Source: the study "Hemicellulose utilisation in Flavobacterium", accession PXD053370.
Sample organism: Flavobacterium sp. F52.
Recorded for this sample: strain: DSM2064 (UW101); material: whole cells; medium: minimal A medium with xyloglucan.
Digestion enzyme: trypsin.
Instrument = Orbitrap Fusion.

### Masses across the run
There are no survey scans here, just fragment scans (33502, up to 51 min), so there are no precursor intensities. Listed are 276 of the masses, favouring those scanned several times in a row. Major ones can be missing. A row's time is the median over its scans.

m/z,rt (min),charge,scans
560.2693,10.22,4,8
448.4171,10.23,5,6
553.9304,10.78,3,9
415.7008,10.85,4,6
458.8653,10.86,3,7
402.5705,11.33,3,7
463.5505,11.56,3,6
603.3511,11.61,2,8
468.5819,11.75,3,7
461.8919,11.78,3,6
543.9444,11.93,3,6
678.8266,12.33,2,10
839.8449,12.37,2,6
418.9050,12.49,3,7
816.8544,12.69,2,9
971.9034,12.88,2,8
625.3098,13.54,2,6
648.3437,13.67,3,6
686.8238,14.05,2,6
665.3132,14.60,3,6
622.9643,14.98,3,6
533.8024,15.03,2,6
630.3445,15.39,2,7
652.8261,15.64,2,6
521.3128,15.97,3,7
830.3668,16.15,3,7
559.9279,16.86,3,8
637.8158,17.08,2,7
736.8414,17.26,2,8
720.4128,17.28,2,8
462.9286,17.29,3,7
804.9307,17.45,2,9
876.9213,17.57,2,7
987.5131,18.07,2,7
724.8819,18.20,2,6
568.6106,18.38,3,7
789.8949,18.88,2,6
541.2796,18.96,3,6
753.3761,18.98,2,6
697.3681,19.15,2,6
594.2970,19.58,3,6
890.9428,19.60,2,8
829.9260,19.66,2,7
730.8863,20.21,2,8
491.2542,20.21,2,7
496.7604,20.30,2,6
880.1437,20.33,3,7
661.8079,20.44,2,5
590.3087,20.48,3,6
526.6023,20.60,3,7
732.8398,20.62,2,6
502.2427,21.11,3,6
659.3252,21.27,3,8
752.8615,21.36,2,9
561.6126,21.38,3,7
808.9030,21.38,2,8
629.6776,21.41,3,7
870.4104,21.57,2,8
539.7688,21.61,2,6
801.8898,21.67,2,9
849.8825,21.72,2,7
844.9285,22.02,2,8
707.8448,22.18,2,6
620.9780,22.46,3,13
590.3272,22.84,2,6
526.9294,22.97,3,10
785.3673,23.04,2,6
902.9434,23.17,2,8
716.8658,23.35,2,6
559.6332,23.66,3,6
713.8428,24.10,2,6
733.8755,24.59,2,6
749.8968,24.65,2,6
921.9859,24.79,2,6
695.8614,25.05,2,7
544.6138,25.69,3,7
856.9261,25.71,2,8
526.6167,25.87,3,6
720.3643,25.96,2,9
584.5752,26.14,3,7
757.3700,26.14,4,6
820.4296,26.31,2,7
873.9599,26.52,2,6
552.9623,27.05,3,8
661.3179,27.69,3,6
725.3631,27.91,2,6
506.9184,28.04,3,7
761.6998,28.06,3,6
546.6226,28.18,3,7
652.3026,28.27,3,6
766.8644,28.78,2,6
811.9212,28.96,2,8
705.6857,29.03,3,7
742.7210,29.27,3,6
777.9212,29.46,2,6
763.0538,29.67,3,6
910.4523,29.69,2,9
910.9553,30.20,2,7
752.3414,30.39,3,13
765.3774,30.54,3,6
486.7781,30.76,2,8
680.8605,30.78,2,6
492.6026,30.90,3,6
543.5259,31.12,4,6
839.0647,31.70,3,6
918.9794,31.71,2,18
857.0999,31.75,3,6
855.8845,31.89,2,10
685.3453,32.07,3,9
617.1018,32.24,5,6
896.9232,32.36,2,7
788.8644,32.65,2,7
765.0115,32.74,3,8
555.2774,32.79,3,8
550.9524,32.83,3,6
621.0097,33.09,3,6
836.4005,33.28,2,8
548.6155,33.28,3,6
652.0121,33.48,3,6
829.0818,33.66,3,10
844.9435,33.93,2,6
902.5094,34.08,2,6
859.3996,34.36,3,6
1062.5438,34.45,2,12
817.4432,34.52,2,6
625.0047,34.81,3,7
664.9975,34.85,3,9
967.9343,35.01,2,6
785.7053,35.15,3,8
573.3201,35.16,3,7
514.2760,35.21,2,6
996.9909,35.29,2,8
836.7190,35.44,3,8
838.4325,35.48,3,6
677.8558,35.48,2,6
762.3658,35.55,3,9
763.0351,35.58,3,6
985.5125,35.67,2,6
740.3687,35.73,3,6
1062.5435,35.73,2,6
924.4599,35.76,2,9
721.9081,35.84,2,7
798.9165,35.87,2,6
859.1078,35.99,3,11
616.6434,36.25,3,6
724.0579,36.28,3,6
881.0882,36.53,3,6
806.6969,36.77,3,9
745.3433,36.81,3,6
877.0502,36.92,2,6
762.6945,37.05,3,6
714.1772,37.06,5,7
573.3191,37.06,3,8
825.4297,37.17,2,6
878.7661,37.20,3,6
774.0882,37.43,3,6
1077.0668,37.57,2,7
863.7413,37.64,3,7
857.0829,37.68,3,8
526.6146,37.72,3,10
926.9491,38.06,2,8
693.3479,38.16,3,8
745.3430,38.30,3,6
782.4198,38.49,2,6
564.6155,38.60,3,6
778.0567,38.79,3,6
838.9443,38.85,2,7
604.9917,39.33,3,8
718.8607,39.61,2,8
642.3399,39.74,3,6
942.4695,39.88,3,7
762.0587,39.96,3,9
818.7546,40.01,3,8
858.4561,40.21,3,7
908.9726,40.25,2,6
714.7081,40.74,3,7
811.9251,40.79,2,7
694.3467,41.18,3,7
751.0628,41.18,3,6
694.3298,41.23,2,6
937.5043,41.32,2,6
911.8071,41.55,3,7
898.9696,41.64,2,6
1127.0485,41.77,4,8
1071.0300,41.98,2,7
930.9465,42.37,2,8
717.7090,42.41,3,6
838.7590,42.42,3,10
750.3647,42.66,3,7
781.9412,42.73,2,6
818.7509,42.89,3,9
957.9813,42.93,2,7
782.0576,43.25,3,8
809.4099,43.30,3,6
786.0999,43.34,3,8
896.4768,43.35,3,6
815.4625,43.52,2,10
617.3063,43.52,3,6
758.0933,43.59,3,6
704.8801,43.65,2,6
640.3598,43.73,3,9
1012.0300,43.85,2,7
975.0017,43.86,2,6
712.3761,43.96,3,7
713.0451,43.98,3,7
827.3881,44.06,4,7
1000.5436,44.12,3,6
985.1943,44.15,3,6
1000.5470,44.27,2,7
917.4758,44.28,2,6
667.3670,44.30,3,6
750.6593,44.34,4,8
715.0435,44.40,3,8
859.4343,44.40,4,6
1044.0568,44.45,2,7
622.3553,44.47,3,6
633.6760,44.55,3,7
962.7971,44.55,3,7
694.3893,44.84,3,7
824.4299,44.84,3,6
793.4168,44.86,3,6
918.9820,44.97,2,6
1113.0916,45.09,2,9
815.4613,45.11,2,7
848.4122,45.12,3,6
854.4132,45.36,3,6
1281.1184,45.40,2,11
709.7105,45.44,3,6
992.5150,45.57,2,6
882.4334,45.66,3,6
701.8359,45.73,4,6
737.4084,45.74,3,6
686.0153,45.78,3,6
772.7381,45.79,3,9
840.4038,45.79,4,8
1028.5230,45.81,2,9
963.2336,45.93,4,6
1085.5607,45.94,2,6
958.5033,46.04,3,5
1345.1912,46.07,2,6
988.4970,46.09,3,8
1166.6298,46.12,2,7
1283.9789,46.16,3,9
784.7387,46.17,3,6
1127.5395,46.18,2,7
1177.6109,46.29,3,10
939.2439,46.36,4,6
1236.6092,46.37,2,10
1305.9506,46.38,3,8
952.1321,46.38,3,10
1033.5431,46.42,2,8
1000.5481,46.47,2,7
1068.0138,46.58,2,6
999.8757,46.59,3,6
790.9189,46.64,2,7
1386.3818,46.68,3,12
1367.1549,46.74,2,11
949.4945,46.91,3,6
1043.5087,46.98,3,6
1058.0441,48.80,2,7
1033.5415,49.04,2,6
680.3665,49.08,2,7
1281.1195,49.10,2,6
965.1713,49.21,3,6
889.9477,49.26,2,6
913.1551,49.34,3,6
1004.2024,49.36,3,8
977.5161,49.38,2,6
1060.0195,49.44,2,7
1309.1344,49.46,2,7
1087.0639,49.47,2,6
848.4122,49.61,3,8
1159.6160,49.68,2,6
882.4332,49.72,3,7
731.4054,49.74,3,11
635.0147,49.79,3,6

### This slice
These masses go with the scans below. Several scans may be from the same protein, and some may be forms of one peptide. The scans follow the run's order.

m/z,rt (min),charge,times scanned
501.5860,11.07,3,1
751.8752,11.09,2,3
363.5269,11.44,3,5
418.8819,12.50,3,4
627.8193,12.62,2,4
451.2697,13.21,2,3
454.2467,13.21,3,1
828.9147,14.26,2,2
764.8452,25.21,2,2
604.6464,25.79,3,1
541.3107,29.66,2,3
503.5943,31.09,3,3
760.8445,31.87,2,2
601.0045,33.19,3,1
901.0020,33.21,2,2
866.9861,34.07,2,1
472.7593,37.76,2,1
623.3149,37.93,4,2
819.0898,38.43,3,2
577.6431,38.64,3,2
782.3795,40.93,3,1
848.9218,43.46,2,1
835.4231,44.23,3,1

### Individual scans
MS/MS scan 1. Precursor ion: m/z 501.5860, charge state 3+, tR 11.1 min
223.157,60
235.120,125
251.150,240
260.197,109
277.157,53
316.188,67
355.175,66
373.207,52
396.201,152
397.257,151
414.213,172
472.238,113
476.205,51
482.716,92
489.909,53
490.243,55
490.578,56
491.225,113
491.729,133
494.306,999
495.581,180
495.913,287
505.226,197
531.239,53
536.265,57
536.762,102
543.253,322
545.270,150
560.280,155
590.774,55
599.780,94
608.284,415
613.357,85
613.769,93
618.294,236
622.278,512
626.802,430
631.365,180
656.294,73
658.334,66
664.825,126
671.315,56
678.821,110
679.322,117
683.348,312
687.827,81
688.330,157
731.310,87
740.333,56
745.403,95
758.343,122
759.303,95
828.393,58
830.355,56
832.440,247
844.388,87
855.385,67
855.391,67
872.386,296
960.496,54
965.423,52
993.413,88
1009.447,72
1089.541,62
Peaks accounted for:
260.197 → y2
397.257 → y3
494.306 → y4
631.365 → y5
316.188 → y5++
745.403 → y6
373.207 → y6++
832.440 → y7
960.496 → y8
1089.541 → y9
545.270 → y9++
626.802 → y10++
683.348 → y11++
251.150 → b2
414.213 → b3
543.253 → b4
671.315 → b5
758.343 → b6
872.386 → b7
1009.447 → b8
505.226 → b8++
622.278 → b10++
678.821 → b11++
472.238 → y8-NH3++
536.265 → y9-H2O++
536.762 → y9-NH3++
618.294 → y10-NH3++
396.201 → b3-H2O
740.333 → b6-H2O
613.769 → b10-NH3++
223.157 → a2
844.388 → a7
495.581 → p-H2O+++
495.913 → p-NH3+++
679.322 → b11++ M+1
Best hit: HLYEQSNHPHIK 0.99

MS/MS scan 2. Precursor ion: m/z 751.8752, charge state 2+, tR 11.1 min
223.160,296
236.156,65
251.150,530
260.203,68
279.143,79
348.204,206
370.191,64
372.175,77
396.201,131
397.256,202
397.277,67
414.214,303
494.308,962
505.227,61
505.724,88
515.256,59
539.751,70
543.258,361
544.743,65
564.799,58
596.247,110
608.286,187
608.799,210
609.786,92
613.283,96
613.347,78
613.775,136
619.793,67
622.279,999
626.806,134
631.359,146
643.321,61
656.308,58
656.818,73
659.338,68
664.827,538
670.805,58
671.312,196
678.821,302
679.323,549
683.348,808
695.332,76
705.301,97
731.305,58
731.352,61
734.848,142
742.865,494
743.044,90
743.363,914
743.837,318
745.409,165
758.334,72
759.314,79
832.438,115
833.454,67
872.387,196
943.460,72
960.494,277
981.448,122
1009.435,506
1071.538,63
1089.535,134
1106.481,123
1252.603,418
The same neutral mass as scan 1, at another charge and at about the same time. The peaks in common include that scan's y4, y5, y6, y7, y8, y9, y10++ and y11++.
Peaks accounted for:
397.256 → y3
494.308 → y4
631.359 → y5
745.409 → y6
832.438 → y7
960.494 → y8
1089.535 → y9
1252.603 → y10
626.806 → y10++
683.348 → y11++
251.150 → b2
414.214 → b3
543.258 → b4
671.312 → b5
758.334 → b6
872.387 → b7
1009.435 → b8
505.227 → b8++
1106.481 → b9
622.279 → b10++
678.821 → b11++
943.460 → y8-NH3
1071.538 → y9-H2O
396.201 → b3-H2O
544.743 → b9-H2O++
613.283 → b10-H2O++
613.775 → b10-NH3++
223.160 → a2
515.256 → a4
643.321 → a5
981.448 → a8
742.865 → p-H2O++
743.363 → p-NH3++
348.204 → int. PHI
372.175 → int. HPH
Best hit: HLYEQSNHPHIK 0.99

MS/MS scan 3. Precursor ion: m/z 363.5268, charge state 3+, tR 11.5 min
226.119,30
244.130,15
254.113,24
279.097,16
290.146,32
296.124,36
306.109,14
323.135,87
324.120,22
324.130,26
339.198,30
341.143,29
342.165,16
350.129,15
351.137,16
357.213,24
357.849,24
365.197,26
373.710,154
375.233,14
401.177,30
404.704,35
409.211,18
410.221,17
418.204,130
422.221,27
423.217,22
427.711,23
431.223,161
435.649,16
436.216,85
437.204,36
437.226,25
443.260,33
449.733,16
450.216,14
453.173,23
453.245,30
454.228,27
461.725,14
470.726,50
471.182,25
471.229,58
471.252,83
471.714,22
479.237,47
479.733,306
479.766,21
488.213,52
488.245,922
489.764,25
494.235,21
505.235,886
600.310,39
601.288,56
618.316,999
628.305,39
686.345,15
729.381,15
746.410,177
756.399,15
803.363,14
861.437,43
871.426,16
Peaks accounted for:
290.146 → y2
418.204 → y3
505.235 → y4
618.316 → y5
746.410 → y6
373.710 → y6++
861.437 → y7
431.223 → y7++
488.245 → y8++
471.252 → b4
401.177 → y3-NH3
488.213 → y4-NH3
600.310 → y5-H2O
601.288 → y5-NH3
729.381 → y6-NH3
365.197 → y6-NH3++
422.221 → y7-H2O++
479.237 → y8-H2O++
479.733 → y8-NH3++
453.245 → b4-H2O
454.228 → b4-NH3
443.260 → a4
357.849 → p-NH3+++
244.130 → int. DK
357.213 → int. DKL
Best hit: INDKLSQDR 0.99

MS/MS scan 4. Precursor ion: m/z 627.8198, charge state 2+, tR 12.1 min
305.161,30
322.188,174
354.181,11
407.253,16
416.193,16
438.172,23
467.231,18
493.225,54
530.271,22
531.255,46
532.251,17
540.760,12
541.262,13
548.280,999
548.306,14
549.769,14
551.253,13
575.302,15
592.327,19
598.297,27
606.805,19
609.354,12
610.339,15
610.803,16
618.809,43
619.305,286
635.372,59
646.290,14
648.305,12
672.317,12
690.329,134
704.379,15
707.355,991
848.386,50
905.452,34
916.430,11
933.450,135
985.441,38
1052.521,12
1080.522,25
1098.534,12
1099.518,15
Peaks accounted for:
322.188 → y2
548.280 → y4
848.386 → y7
985.441 → y8
493.225 → y8++
1098.534 → y9
549.769 → y9++
407.253 → b3
592.327 → b5
707.355 → b6
354.181 → b6++
933.450 → b8
467.231 → b8++
1080.522 → b9
540.760 → b9++
305.161 → y2-NH3
530.271 → y4-H2O
531.255 → y4-NH3
646.290 → y5-NH3
541.262 → y9-NH3++
575.302 → b5-NH3
690.329 → b6-NH3
916.430 → b8-NH3
532.251 → b9-NH3++
905.452 → a8
1052.521 → a9
618.809 → p-H2O++
619.305 → p-NH3++
438.172 → int. HGQD
Best hit: RLHGQDPEFR 0.99

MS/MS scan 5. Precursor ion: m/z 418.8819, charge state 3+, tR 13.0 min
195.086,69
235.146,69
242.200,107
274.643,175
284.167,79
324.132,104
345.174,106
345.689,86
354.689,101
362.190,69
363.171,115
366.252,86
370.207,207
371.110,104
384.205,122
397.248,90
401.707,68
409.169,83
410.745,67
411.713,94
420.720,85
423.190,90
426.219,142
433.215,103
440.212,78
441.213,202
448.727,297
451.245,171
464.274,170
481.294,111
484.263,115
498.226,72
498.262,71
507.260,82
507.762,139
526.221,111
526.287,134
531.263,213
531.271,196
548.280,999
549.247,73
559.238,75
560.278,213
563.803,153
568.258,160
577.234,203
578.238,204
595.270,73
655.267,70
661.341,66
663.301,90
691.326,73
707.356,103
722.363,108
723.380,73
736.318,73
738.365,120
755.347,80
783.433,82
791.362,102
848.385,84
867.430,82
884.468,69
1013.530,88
The same neutral mass as scan 4, in a different charge state. The peaks in common include scan 4's b6, y4 and y7.
Peaks accounted for:
548.280 → y4
274.643 → y4++
663.301 → y5
791.362 → y6
848.385 → y7
464.274 → b4
707.356 → b6
433.215 → y3-H2O
345.174 → b6-H2O++
242.200 → a2
Best hit: RLHGQDPEFR 0.90

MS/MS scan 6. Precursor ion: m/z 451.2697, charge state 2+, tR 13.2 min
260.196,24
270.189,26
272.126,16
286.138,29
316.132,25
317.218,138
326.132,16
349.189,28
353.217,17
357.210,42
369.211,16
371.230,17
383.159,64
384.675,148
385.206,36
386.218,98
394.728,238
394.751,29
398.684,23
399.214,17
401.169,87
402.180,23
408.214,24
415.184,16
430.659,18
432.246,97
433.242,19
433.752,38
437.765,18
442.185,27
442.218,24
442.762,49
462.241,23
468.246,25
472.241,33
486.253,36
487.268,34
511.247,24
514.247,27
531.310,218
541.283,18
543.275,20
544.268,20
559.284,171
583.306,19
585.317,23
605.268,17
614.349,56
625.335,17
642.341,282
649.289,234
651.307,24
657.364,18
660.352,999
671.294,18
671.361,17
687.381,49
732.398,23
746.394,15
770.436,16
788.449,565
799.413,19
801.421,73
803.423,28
Peaks accounted for:
260.196 → y2
317.218 → y3
432.246 → y4
531.310 → y5
660.352 → y6
788.449 → y7
394.728 → y7++
371.230 → b3
585.317 → b5
642.341 → b6
770.436 → y7-H2O
386.218 → y7-NH3++
353.217 → b3-H2O
369.211 → b7-H2O++
614.349 → a6
442.762 → p-NH3++
272.126 → int. VDG
286.138 → int. DGI
357.210 → int. KEV
385.206 → int. VDGI
472.241 → int. KEVD
Best hit: IKEVDGIK 0.99

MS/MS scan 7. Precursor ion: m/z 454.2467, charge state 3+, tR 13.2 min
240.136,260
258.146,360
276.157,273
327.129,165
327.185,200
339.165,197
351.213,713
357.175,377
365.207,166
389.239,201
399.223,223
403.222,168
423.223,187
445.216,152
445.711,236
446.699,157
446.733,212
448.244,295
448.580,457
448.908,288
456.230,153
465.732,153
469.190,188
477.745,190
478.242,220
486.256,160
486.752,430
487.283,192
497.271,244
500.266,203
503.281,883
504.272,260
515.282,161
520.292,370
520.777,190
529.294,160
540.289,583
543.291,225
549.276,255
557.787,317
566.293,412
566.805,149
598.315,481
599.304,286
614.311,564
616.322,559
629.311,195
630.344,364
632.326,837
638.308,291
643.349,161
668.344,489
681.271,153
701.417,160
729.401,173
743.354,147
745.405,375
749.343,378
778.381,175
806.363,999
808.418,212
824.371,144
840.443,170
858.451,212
Peaks accounted for:
276.157 → y2
389.239 → y3
503.281 → y4
632.326 → y5
745.405 → y6
566.293 → y9++
630.344 → y10++
487.283 → b4
616.322 → b5
729.401 → b6
365.207 → b6++
858.451 → b7
486.752 → b8++
543.291 → b9++
258.146 → y2-H2O
486.256 → y4-NH3
614.311 → y5-H2O
557.787 → y9-NH3++
598.315 → b5-H2O
599.304 → b5-NH3
840.443 → b7-H2O
477.745 → b8-H2O++
478.242 → b8-NH3++
701.417 → a6
448.244 → p-H2O+++
448.580 → p-NH3+++
339.165 → int. LEN-H2O
357.175 → int. LEN
500.266 → int. KEEL
515.282 → int. KKEE
Best hit: TKKEELENLEK 0.99

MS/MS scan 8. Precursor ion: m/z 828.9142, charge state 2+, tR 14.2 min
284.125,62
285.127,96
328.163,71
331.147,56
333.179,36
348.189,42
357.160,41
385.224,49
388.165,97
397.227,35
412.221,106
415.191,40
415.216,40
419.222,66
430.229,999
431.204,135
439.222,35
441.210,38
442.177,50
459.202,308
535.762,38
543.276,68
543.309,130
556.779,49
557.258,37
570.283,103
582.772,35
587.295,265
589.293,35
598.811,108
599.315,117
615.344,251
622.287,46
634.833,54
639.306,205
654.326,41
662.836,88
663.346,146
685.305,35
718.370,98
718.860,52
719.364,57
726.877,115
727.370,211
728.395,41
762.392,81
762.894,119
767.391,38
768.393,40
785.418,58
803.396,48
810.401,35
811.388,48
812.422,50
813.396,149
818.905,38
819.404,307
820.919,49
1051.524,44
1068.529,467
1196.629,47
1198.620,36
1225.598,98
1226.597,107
Peaks accounted for:
598.811 → y10++
589.293 → b5
1068.529 → b9
685.305 → b12++
1051.524 → b9-NH3
599.315 → y10++ M+1
Best hit: FIEAQSKTYDDALR 0.35
Probably mixed in: MAQGAKPGEGGQLPGEK (2+, m/z 827.91): y3 333.179, b4 388.165, y4 430.229, b5 459.202, b6 587.295, y7 728.395, y8 785.418, y12 1196.629, b13 1225.598

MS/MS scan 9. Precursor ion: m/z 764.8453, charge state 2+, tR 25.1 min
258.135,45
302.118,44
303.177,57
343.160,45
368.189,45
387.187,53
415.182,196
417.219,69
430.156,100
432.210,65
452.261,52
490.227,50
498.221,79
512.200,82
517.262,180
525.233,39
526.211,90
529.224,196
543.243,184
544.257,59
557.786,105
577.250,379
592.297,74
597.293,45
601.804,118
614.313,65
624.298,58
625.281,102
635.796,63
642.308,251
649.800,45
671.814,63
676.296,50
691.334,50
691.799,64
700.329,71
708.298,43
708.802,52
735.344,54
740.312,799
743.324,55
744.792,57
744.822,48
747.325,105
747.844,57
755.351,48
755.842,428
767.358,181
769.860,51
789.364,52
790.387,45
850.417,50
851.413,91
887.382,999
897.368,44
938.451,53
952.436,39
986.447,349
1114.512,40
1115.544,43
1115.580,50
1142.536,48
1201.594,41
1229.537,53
Peaks accounted for:
303.177 → y2
417.219 → y3
577.250 → y4
740.312 → y5
887.382 → y6
986.447 → y7
1114.512 → y8
1229.537 → y9
708.298 → y11++
415.182 → b4
543.243 → b5
642.308 → b6
952.436 → b8
525.233 → b5-H2O
526.211 → b5-NH3
624.298 → b6-H2O
625.281 → b6-NH3
387.187 → a4
614.313 → a6
755.842 → p-H2O++
343.160 → int. DQV
430.156 → int. GEDQ
490.227 → int. DQVF
708.802 → y11++ M+1
Best hit: IGEDQVFYC[+57.0215]NQR 0.99
Protein: Cysteine desulfurase activator complex subunit SufB (sufB, A0A1G5BKD4, Flavobacterium anhuiense)

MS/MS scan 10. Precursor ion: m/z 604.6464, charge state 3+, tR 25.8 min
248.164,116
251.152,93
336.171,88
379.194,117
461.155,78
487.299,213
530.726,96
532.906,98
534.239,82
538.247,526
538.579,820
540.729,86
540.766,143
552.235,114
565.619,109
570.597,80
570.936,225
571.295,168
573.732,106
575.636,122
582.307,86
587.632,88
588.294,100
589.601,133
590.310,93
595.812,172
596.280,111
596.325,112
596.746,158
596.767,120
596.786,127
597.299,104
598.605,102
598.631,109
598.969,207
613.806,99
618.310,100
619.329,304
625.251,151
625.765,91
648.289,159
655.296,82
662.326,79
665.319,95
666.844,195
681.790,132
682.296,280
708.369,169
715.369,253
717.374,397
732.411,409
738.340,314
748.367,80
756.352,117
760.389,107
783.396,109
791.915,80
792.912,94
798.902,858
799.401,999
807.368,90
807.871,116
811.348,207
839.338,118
Peaks accounted for:
248.164 → y2
619.329 → y5
732.411 → y6
487.299 → y8++
666.844 → y11++
717.374 → y12++
798.902 → y13++
575.636 → y14+++
379.194 → b3
839.338 → b7
540.766 → b9++
597.299 → b10++
708.369 → y12-H2O++
588.294 → b10-H2O++
811.348 → a7
598.969 → p-NH3+++
799.401 → y13++ M+1
Best hit: SKYTEDDLKIELETK 0.99
Protein: Cysteine desulfurase activator complex subunit SufB (sufB, A0A1G5BKD4, Flavobacterium anhuiense)

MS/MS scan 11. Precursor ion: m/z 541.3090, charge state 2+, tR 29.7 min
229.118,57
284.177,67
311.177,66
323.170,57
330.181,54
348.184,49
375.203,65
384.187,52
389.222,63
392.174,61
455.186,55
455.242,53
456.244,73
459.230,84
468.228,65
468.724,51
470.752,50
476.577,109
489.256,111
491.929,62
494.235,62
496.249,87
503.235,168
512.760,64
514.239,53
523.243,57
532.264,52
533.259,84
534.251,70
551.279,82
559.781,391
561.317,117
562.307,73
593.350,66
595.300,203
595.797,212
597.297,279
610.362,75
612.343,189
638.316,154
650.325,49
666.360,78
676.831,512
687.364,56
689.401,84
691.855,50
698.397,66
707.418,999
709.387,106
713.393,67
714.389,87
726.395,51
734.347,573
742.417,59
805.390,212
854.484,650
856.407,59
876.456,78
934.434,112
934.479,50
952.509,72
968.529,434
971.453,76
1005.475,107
Peaks accounted for:
284.177 → y2
610.362 → y5
707.418 → y6
854.484 → y7
968.529 → y8
375.203 → b3
Best hit: INFPNVLHK 0.99
Probably mixed in: NENRLPLFHHLDVAATYTPRPDK (5+, m/z 541.68): b4 514.239, y5 612.343, y6 713.393, y7 876.456

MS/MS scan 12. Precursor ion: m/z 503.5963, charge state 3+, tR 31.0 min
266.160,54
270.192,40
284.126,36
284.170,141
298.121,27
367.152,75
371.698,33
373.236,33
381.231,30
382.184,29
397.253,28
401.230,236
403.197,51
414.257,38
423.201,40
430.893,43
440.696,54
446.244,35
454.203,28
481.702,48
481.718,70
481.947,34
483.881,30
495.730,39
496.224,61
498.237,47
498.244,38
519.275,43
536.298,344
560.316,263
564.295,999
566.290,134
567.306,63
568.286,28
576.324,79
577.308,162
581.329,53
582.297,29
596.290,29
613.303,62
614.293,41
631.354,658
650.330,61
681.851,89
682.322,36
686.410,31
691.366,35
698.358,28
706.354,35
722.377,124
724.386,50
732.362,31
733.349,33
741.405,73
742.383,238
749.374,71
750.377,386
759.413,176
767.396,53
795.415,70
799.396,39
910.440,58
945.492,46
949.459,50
Peaks accounted for:
284.170 → y2
397.253 → y3
560.316 → y4
631.354 → y5
759.413 → y6
945.492 → y7
270.192 → b2
401.230 → b3
564.295 → b4
750.377 → b5
949.459 → b7
613.303 → b9++
681.851 → b10++
266.160 → y2-H2O
742.383 → y6-NH3
371.698 → y6-NH3++
732.362 → b5-H2O
733.349 → b5-NH3
373.236 → a3
536.298 → a4
722.377 → a5
Best hit: RLMYWQAYLHK 0.99
Protein: HD domain-containing protein (SAMN02927916_2075, A0ABY0LNK8, Flavobacterium anhuiense)

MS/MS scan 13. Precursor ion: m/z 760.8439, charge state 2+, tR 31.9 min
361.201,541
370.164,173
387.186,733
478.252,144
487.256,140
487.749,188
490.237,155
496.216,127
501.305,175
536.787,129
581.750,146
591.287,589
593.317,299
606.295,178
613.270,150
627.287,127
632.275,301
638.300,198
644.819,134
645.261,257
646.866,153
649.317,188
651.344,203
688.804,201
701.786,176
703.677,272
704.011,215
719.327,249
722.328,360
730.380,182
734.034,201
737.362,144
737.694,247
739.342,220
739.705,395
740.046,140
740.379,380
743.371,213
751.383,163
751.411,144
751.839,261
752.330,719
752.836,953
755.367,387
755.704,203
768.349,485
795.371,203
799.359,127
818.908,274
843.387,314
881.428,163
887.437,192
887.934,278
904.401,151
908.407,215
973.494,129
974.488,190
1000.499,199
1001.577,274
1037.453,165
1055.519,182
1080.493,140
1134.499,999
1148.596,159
Peaks accounted for:
361.201 → y2
490.237 → y3
591.287 → y4
722.328 → y5
908.407 → y6
1037.453 → y7
1134.499 → y8
632.275 → y9++
387.186 → b3
799.359 → b6
370.164 → b3-NH3
751.839 → p-H2O++
752.330 → p-NH3++
752.836 → p-NH3++ M+1
Best hit: KEEPEWMTEWR 0.99
Protein: Cysteine desulfurase activator complex subunit SufB (sufB, A0A1G5BKD4, Flavobacterium anhuiense)

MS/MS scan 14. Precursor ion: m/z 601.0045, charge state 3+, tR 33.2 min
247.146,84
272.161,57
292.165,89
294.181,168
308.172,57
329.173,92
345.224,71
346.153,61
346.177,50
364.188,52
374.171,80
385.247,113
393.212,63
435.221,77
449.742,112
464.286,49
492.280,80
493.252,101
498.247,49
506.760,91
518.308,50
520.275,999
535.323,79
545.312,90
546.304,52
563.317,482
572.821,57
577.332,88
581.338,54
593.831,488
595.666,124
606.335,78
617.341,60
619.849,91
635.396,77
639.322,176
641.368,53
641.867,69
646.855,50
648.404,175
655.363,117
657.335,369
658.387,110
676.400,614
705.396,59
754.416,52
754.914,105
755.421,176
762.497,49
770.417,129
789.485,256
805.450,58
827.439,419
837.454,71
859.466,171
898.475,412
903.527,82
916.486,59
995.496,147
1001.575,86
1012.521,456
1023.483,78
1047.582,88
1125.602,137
Peaks accounted for:
294.181 → y2
520.275 → y4
657.335 → y5
329.173 → y5++
770.417 → y6
827.439 → y7
898.475 → y8
449.742 → y8++
1012.521 → y9
506.760 → y9++
1125.602 → y10
619.849 → y11++
655.363 → y12++
755.421 → y14++
292.165 → b2
393.212 → b3
492.280 → b4
563.317 → b5
676.400 → b6
789.485 → b7
903.527 → b8
641.368 → b12++
754.416 → b14++
639.322 → y5-H2O
995.496 → y9-NH3
498.247 → y9-NH3++
646.855 → y12-NH3++
545.312 → b5-H2O
658.387 → b6-H2O
464.286 → a4
535.323 → a5
648.404 → a6
272.161 → int. TVA
308.172 → int. GLH
346.177 → int. YTV-H2O
364.188 → int. YTV
374.171 → int. PEF
385.247 → int. TVAL
435.221 → int. YTVA
641.867 → b12++ M+1
Best hit: KYTVALLNAGLHPEFK 0.99

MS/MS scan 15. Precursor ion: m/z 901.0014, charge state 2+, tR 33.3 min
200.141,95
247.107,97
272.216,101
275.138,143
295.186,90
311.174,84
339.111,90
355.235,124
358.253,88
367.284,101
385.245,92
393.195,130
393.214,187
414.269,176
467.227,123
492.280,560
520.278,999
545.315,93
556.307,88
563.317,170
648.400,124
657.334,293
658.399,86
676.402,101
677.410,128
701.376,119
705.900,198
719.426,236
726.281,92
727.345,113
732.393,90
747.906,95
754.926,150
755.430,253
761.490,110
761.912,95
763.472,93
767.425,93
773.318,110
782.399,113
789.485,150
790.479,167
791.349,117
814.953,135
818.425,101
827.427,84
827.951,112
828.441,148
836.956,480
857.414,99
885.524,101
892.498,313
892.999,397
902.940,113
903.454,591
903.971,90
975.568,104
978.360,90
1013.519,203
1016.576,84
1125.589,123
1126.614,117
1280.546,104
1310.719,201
Same neutral mass as scan 14, at another charge and at about the same time. Recurring here: scan 14's b4, b5, b6, b7, y4, y5, y10 and y14++.
Peaks accounted for:
520.278 → y4
657.334 → y5
1125.589 → y10
755.430 → y14++
836.956 → y15++
393.214 → b3
492.280 → b4
563.317 → b5
676.402 → b6
789.485 → b7
827.951 → b15++
828.441 → y15-NH3++
275.138 → b2-NH3
545.315 → b5-H2O
658.399 → b6-H2O
885.524 → b8-H2O
761.490 → a7
892.498 → p-NH3++
385.245 → int. TVAL
892.999 → p-NH3++ M+1
Best hit: KYTVALLNAGLHPEFK 0.99

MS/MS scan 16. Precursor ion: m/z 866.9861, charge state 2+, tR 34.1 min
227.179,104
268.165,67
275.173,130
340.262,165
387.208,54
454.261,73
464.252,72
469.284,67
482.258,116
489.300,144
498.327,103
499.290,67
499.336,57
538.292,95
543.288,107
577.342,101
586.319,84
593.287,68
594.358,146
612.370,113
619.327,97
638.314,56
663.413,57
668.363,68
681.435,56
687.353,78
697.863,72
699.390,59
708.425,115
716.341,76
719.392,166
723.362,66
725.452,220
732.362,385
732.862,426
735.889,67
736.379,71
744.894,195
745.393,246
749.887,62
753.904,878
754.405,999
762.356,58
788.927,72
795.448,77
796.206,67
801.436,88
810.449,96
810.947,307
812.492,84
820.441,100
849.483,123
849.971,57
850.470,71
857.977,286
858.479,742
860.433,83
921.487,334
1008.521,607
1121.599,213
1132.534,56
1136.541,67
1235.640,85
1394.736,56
Peaks accounted for:
275.173 → y2
489.300 → y4
719.392 → y6
820.441 → y7
921.487 → y8
1008.521 → y9
1121.599 → y10
1235.640 → y11
753.904 → y14++
810.449 → y15++
227.179 → b2
340.262 → b3
498.327 → b5
612.370 → b6
725.452 → b7
812.492 → b8
744.894 → y14-H2O++
745.393 → y14-NH3++
801.436 → y15-H2O++
594.358 → b6-H2O
708.425 → b7-NH3
795.448 → b8-NH3
857.977 → p-H2O++
858.479 → p-NH3++
754.405 → y14++ M+1
Best hit: LLLGTNLSTTTETIQK 0.99

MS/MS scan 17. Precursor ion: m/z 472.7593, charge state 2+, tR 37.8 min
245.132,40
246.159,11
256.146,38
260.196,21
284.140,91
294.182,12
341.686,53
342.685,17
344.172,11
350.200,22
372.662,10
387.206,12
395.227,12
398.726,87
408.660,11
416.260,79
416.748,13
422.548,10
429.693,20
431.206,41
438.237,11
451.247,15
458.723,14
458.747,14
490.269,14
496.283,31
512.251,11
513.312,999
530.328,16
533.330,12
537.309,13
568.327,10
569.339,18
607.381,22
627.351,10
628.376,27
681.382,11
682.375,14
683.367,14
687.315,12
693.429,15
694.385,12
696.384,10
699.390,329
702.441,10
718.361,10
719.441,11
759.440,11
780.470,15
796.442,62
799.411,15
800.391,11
Peaks accounted for: no assignments
Best hit: unknown
Seems to contain ions of: FPWPGIAR (2+, m/z 472.26): y4 416.260, b3 431.206, y5 513.312, y6 699.390, y7 796.442

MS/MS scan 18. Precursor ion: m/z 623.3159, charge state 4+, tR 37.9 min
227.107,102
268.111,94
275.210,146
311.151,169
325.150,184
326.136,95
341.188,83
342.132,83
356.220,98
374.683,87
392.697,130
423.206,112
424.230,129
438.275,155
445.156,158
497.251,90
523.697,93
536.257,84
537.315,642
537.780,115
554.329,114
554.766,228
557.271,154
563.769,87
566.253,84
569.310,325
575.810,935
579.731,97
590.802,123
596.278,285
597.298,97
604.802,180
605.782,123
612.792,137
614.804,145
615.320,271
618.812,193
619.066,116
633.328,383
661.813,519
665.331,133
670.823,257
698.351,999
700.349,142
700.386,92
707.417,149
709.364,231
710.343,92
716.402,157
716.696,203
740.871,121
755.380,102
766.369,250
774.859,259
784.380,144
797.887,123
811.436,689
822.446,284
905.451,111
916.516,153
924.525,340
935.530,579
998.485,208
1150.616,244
Peaks accounted for:
275.210 → y2
438.275 → y3
569.310 → y4
698.351 → y5
811.436 → y6
924.525 → y7
1150.616 → y9
575.810 → y9++
633.328 → y10++
797.887 → y13++
716.696 → y18+++
537.780 → y18++++
563.769 → b10++
670.823 → b12++
325.150 → b3-H2O
326.136 → b3-NH3
665.331 → b6-NH3
766.369 → b7-NH3
497.251 → b9-H2O++
554.766 → b10-H2O++
604.802 → b11-NH3++
661.813 → b12-H2O++
710.343 → b13-H2O++
774.859 → b14-H2O++
618.812 → p-H2O++++
619.066 → p-NH3++++
342.132 → int. DPE
356.220 → int. ELL
423.206 → int. MYK
445.156 → int. DDVD
554.329 → int. PNKTL
Best hit: QVDPNKTLDDVDPELLEMYKK 0.99
Protein: Cysteine desulfurase activator complex subunit SufB (sufB, A0A1G5BKD4, Flavobacterium anhuiense)

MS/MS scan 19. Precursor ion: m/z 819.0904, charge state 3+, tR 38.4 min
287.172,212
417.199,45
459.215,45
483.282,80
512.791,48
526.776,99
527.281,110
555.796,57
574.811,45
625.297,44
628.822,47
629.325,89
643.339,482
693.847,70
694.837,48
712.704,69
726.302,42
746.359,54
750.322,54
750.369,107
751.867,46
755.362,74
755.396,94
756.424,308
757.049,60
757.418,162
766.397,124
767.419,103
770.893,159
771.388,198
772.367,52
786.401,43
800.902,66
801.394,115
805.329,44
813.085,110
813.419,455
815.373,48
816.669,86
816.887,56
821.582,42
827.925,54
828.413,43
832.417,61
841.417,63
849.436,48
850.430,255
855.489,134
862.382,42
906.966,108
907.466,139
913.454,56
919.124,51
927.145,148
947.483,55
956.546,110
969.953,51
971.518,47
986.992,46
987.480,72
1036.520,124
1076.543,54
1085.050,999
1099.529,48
Peaks accounted for:
643.339 → y5
756.424 → y6
855.489 → y7
956.546 → y8
770.893 → y13++
913.454 → y16++
986.992 → y17++
1036.520 → y18++
1085.050 → y19++
766.397 → y20+++
287.172 → b3
526.776 → b10++
628.822 → b12++
750.369 → b14++
800.902 → b15++
850.430 → b16++
906.966 → b17++
1076.543 → b20++
527.281 → y9-NH3++
693.847 → y12-NH3++
841.417 → b16-H2O++
813.085 → p-H2O+++
813.419 → p-NH3+++
629.325 → int. PVFEGV
771.388 → y13++ M+1
907.466 → b17++ M+1
Best hit: TGKPVFEGVHGFENTVIPELER 0.99

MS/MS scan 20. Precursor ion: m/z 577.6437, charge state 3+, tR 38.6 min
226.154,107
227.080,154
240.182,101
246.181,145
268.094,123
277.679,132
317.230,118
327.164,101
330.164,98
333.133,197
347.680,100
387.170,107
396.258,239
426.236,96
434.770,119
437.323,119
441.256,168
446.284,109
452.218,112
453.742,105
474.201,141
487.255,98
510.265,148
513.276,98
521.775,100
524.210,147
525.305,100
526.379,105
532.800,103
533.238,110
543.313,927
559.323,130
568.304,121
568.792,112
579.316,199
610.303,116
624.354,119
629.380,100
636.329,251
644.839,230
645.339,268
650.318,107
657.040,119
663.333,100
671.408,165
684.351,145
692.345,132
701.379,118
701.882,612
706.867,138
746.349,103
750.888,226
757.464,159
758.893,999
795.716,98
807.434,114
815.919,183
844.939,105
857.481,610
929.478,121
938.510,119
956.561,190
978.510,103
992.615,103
Peaks accounted for:
543.313 → y5
671.408 → y6
857.481 → y7
956.561 → y8
579.316 → y10++
644.839 → y11++
701.379 → y12++
758.893 → y13++
330.164 → b3
525.305 → y5-H2O
636.329 → y11-NH3++
396.258 → int. KPAV
474.201 → int. DLMN
645.339 → y11++ M+1
Best hit: TLDLMNSVWKPAVEK 0.99

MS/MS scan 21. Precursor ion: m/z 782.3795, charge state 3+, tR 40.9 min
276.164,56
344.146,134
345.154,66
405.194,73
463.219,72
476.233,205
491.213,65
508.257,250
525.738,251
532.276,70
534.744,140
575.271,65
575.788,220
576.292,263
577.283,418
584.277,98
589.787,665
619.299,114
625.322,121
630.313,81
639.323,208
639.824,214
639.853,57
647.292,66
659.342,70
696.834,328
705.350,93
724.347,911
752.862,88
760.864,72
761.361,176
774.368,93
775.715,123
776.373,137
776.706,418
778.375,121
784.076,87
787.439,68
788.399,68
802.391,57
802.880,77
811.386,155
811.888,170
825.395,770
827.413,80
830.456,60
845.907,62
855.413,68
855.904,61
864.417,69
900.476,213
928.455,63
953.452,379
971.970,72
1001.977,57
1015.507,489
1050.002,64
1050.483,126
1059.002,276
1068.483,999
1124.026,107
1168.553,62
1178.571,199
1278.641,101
Peaks accounted for:
405.194 → y3
476.233 → y4
577.283 → y5
724.347 → y6
825.395 → y7
953.452 → y8
1068.483 → y9
534.744 → y9++
584.277 → y10++
1059.002 → y18++
344.146 → b3
491.213 → b4
619.299 → b5
900.476 → b8
1015.507 → b9
508.257 → b9++
1178.571 → b10
589.787 → b10++
639.323 → b11++
696.834 → b12++
760.864 → b13++
811.386 → b14++
525.738 → y9-H2O++
575.271 → y10-H2O++
1050.002 → y18-H2O++
630.313 → b11-H2O++
802.391 → b14-H2O++
802.880 → b14-NH3++
463.219 → a4
776.373 → p-H2O+++
776.706 → p-NH3+++
639.824 → b11++ M+1
811.888 → b14++ M+1
Best hit: VEDFKPLADYVDQTFTAEEK 0.99

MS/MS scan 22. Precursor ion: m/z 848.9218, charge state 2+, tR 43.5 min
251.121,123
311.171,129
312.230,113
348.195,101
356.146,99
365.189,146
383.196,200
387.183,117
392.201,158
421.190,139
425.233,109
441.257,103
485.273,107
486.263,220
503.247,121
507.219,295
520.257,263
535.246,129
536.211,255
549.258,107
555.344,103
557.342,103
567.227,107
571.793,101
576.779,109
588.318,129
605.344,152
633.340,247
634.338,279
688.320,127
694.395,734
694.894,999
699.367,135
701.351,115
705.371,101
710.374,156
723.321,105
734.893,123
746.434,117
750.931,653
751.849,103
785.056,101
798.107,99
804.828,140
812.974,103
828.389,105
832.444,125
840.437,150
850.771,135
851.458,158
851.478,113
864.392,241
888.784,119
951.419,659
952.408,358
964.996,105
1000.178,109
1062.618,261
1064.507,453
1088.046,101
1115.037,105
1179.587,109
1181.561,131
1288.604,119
Peaks accounted for:
421.190 → y3
536.211 → y4
864.392 → y7
951.419 → y8
1064.507 → y9
392.201 → b3
520.257 → b4
633.340 → b5
746.434 → b6
1288.604 → y11-NH3
701.351 → y12-NH3++
251.121 → a2
605.344 → a5
Best hit: FMLQLISSQLDMDR 0.99
Protein: HD domain-containing protein (SAMN02927916_2075, A0ABY0LNK8, Flavobacterium anhuiense)

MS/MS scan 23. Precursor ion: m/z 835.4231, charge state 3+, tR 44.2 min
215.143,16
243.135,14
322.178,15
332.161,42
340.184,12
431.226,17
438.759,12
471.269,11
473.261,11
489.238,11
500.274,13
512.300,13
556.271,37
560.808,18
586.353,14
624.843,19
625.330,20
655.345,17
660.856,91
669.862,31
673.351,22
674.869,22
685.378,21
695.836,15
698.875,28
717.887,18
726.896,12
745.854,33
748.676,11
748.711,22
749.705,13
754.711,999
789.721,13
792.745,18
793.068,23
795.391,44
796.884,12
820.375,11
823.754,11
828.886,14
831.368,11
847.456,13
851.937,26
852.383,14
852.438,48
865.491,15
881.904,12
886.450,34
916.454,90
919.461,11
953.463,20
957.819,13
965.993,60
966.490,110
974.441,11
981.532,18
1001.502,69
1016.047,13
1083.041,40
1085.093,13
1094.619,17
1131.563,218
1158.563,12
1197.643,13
Peaks accounted for:
847.456 → y7
1131.563 → y9
745.854 → y12++
795.391 → y13++
851.937 → y14++
916.454 → y15++
965.993 → y16++
1001.502 → y17++
1083.041 → y18++
754.711 → y19+++
243.135 → b2
340.184 → b3
673.351 → b6
966.490 → y8-H2O
322.178 → b3-H2O
556.271 → b5-H2O
655.345 → b6-H2O
215.143 → a2
332.161 → int. PYA
431.226 → int. PYAV
852.438 → y14++ M+1
Best hit: EIPYAVEIVTEEFHETDTIIR 0.99

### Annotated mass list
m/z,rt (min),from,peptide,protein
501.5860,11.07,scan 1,HLYEQSNHPHIK,-
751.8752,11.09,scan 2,HLYEQSNHPHIK,-
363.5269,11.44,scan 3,INDKLSQDR,-
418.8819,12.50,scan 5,RLHGQDPEFR,-
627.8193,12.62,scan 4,RLHGQDPEFR,-
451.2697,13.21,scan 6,IKEVDGIK,-
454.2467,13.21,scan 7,TKKEELENLEK,-
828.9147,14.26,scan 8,FIEAQSKTYDDALR (only a guess),-
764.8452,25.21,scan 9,IGEDQVFYC[+57.0215]NQR,sufB
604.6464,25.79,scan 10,SKYTEDDLKIELETK,sufB
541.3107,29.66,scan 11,INFPNVLHK,-
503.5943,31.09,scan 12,RLMYWQAYLHK,HD domain-containing protein (A0ABY0LNK8)
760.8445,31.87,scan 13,KEEPEWMTEWR,sufB
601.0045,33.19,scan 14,KYTVALLNAGLHPEFK,-
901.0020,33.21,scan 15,KYTVALLNAGLHPEFK,-
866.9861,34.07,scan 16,LLLGTNLSTTTETIQK,-
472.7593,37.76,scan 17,unknown,-
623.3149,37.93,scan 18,QVDPNKTLDDVDPELLEMYKK,sufB
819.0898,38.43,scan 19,TGKPVFEGVHGFENTVIPELER,-
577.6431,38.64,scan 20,TLDLMNSVWKPAVEK,-
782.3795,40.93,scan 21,VEDFKPLADYVDQTFTAEEK,-
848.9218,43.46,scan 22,FMLQLISSQLDMDR,HD domain-containing protein (A0ABY0LNK8)
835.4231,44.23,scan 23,EIPYAVEIVTEEFHETDTIIR,-

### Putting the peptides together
- Scans 9, 10, 13 and 18: 4 peptides of Cysteine desulfurase activator complex subunit SufB (sufB, A0A1G5BKD4, Flavobacterium anhuiense). These scans cover residues 2-16, 47-57, 93-113 and 427-438 of its 482 residues.
- Scans 12 and 22: 2 peptides of HD domain-containing protein (SAMN02927916_2075, A0ABY0LNK8, Flavobacterium anhuiense). These scans cover residues 152-165 and 217-227 of its 409 residues.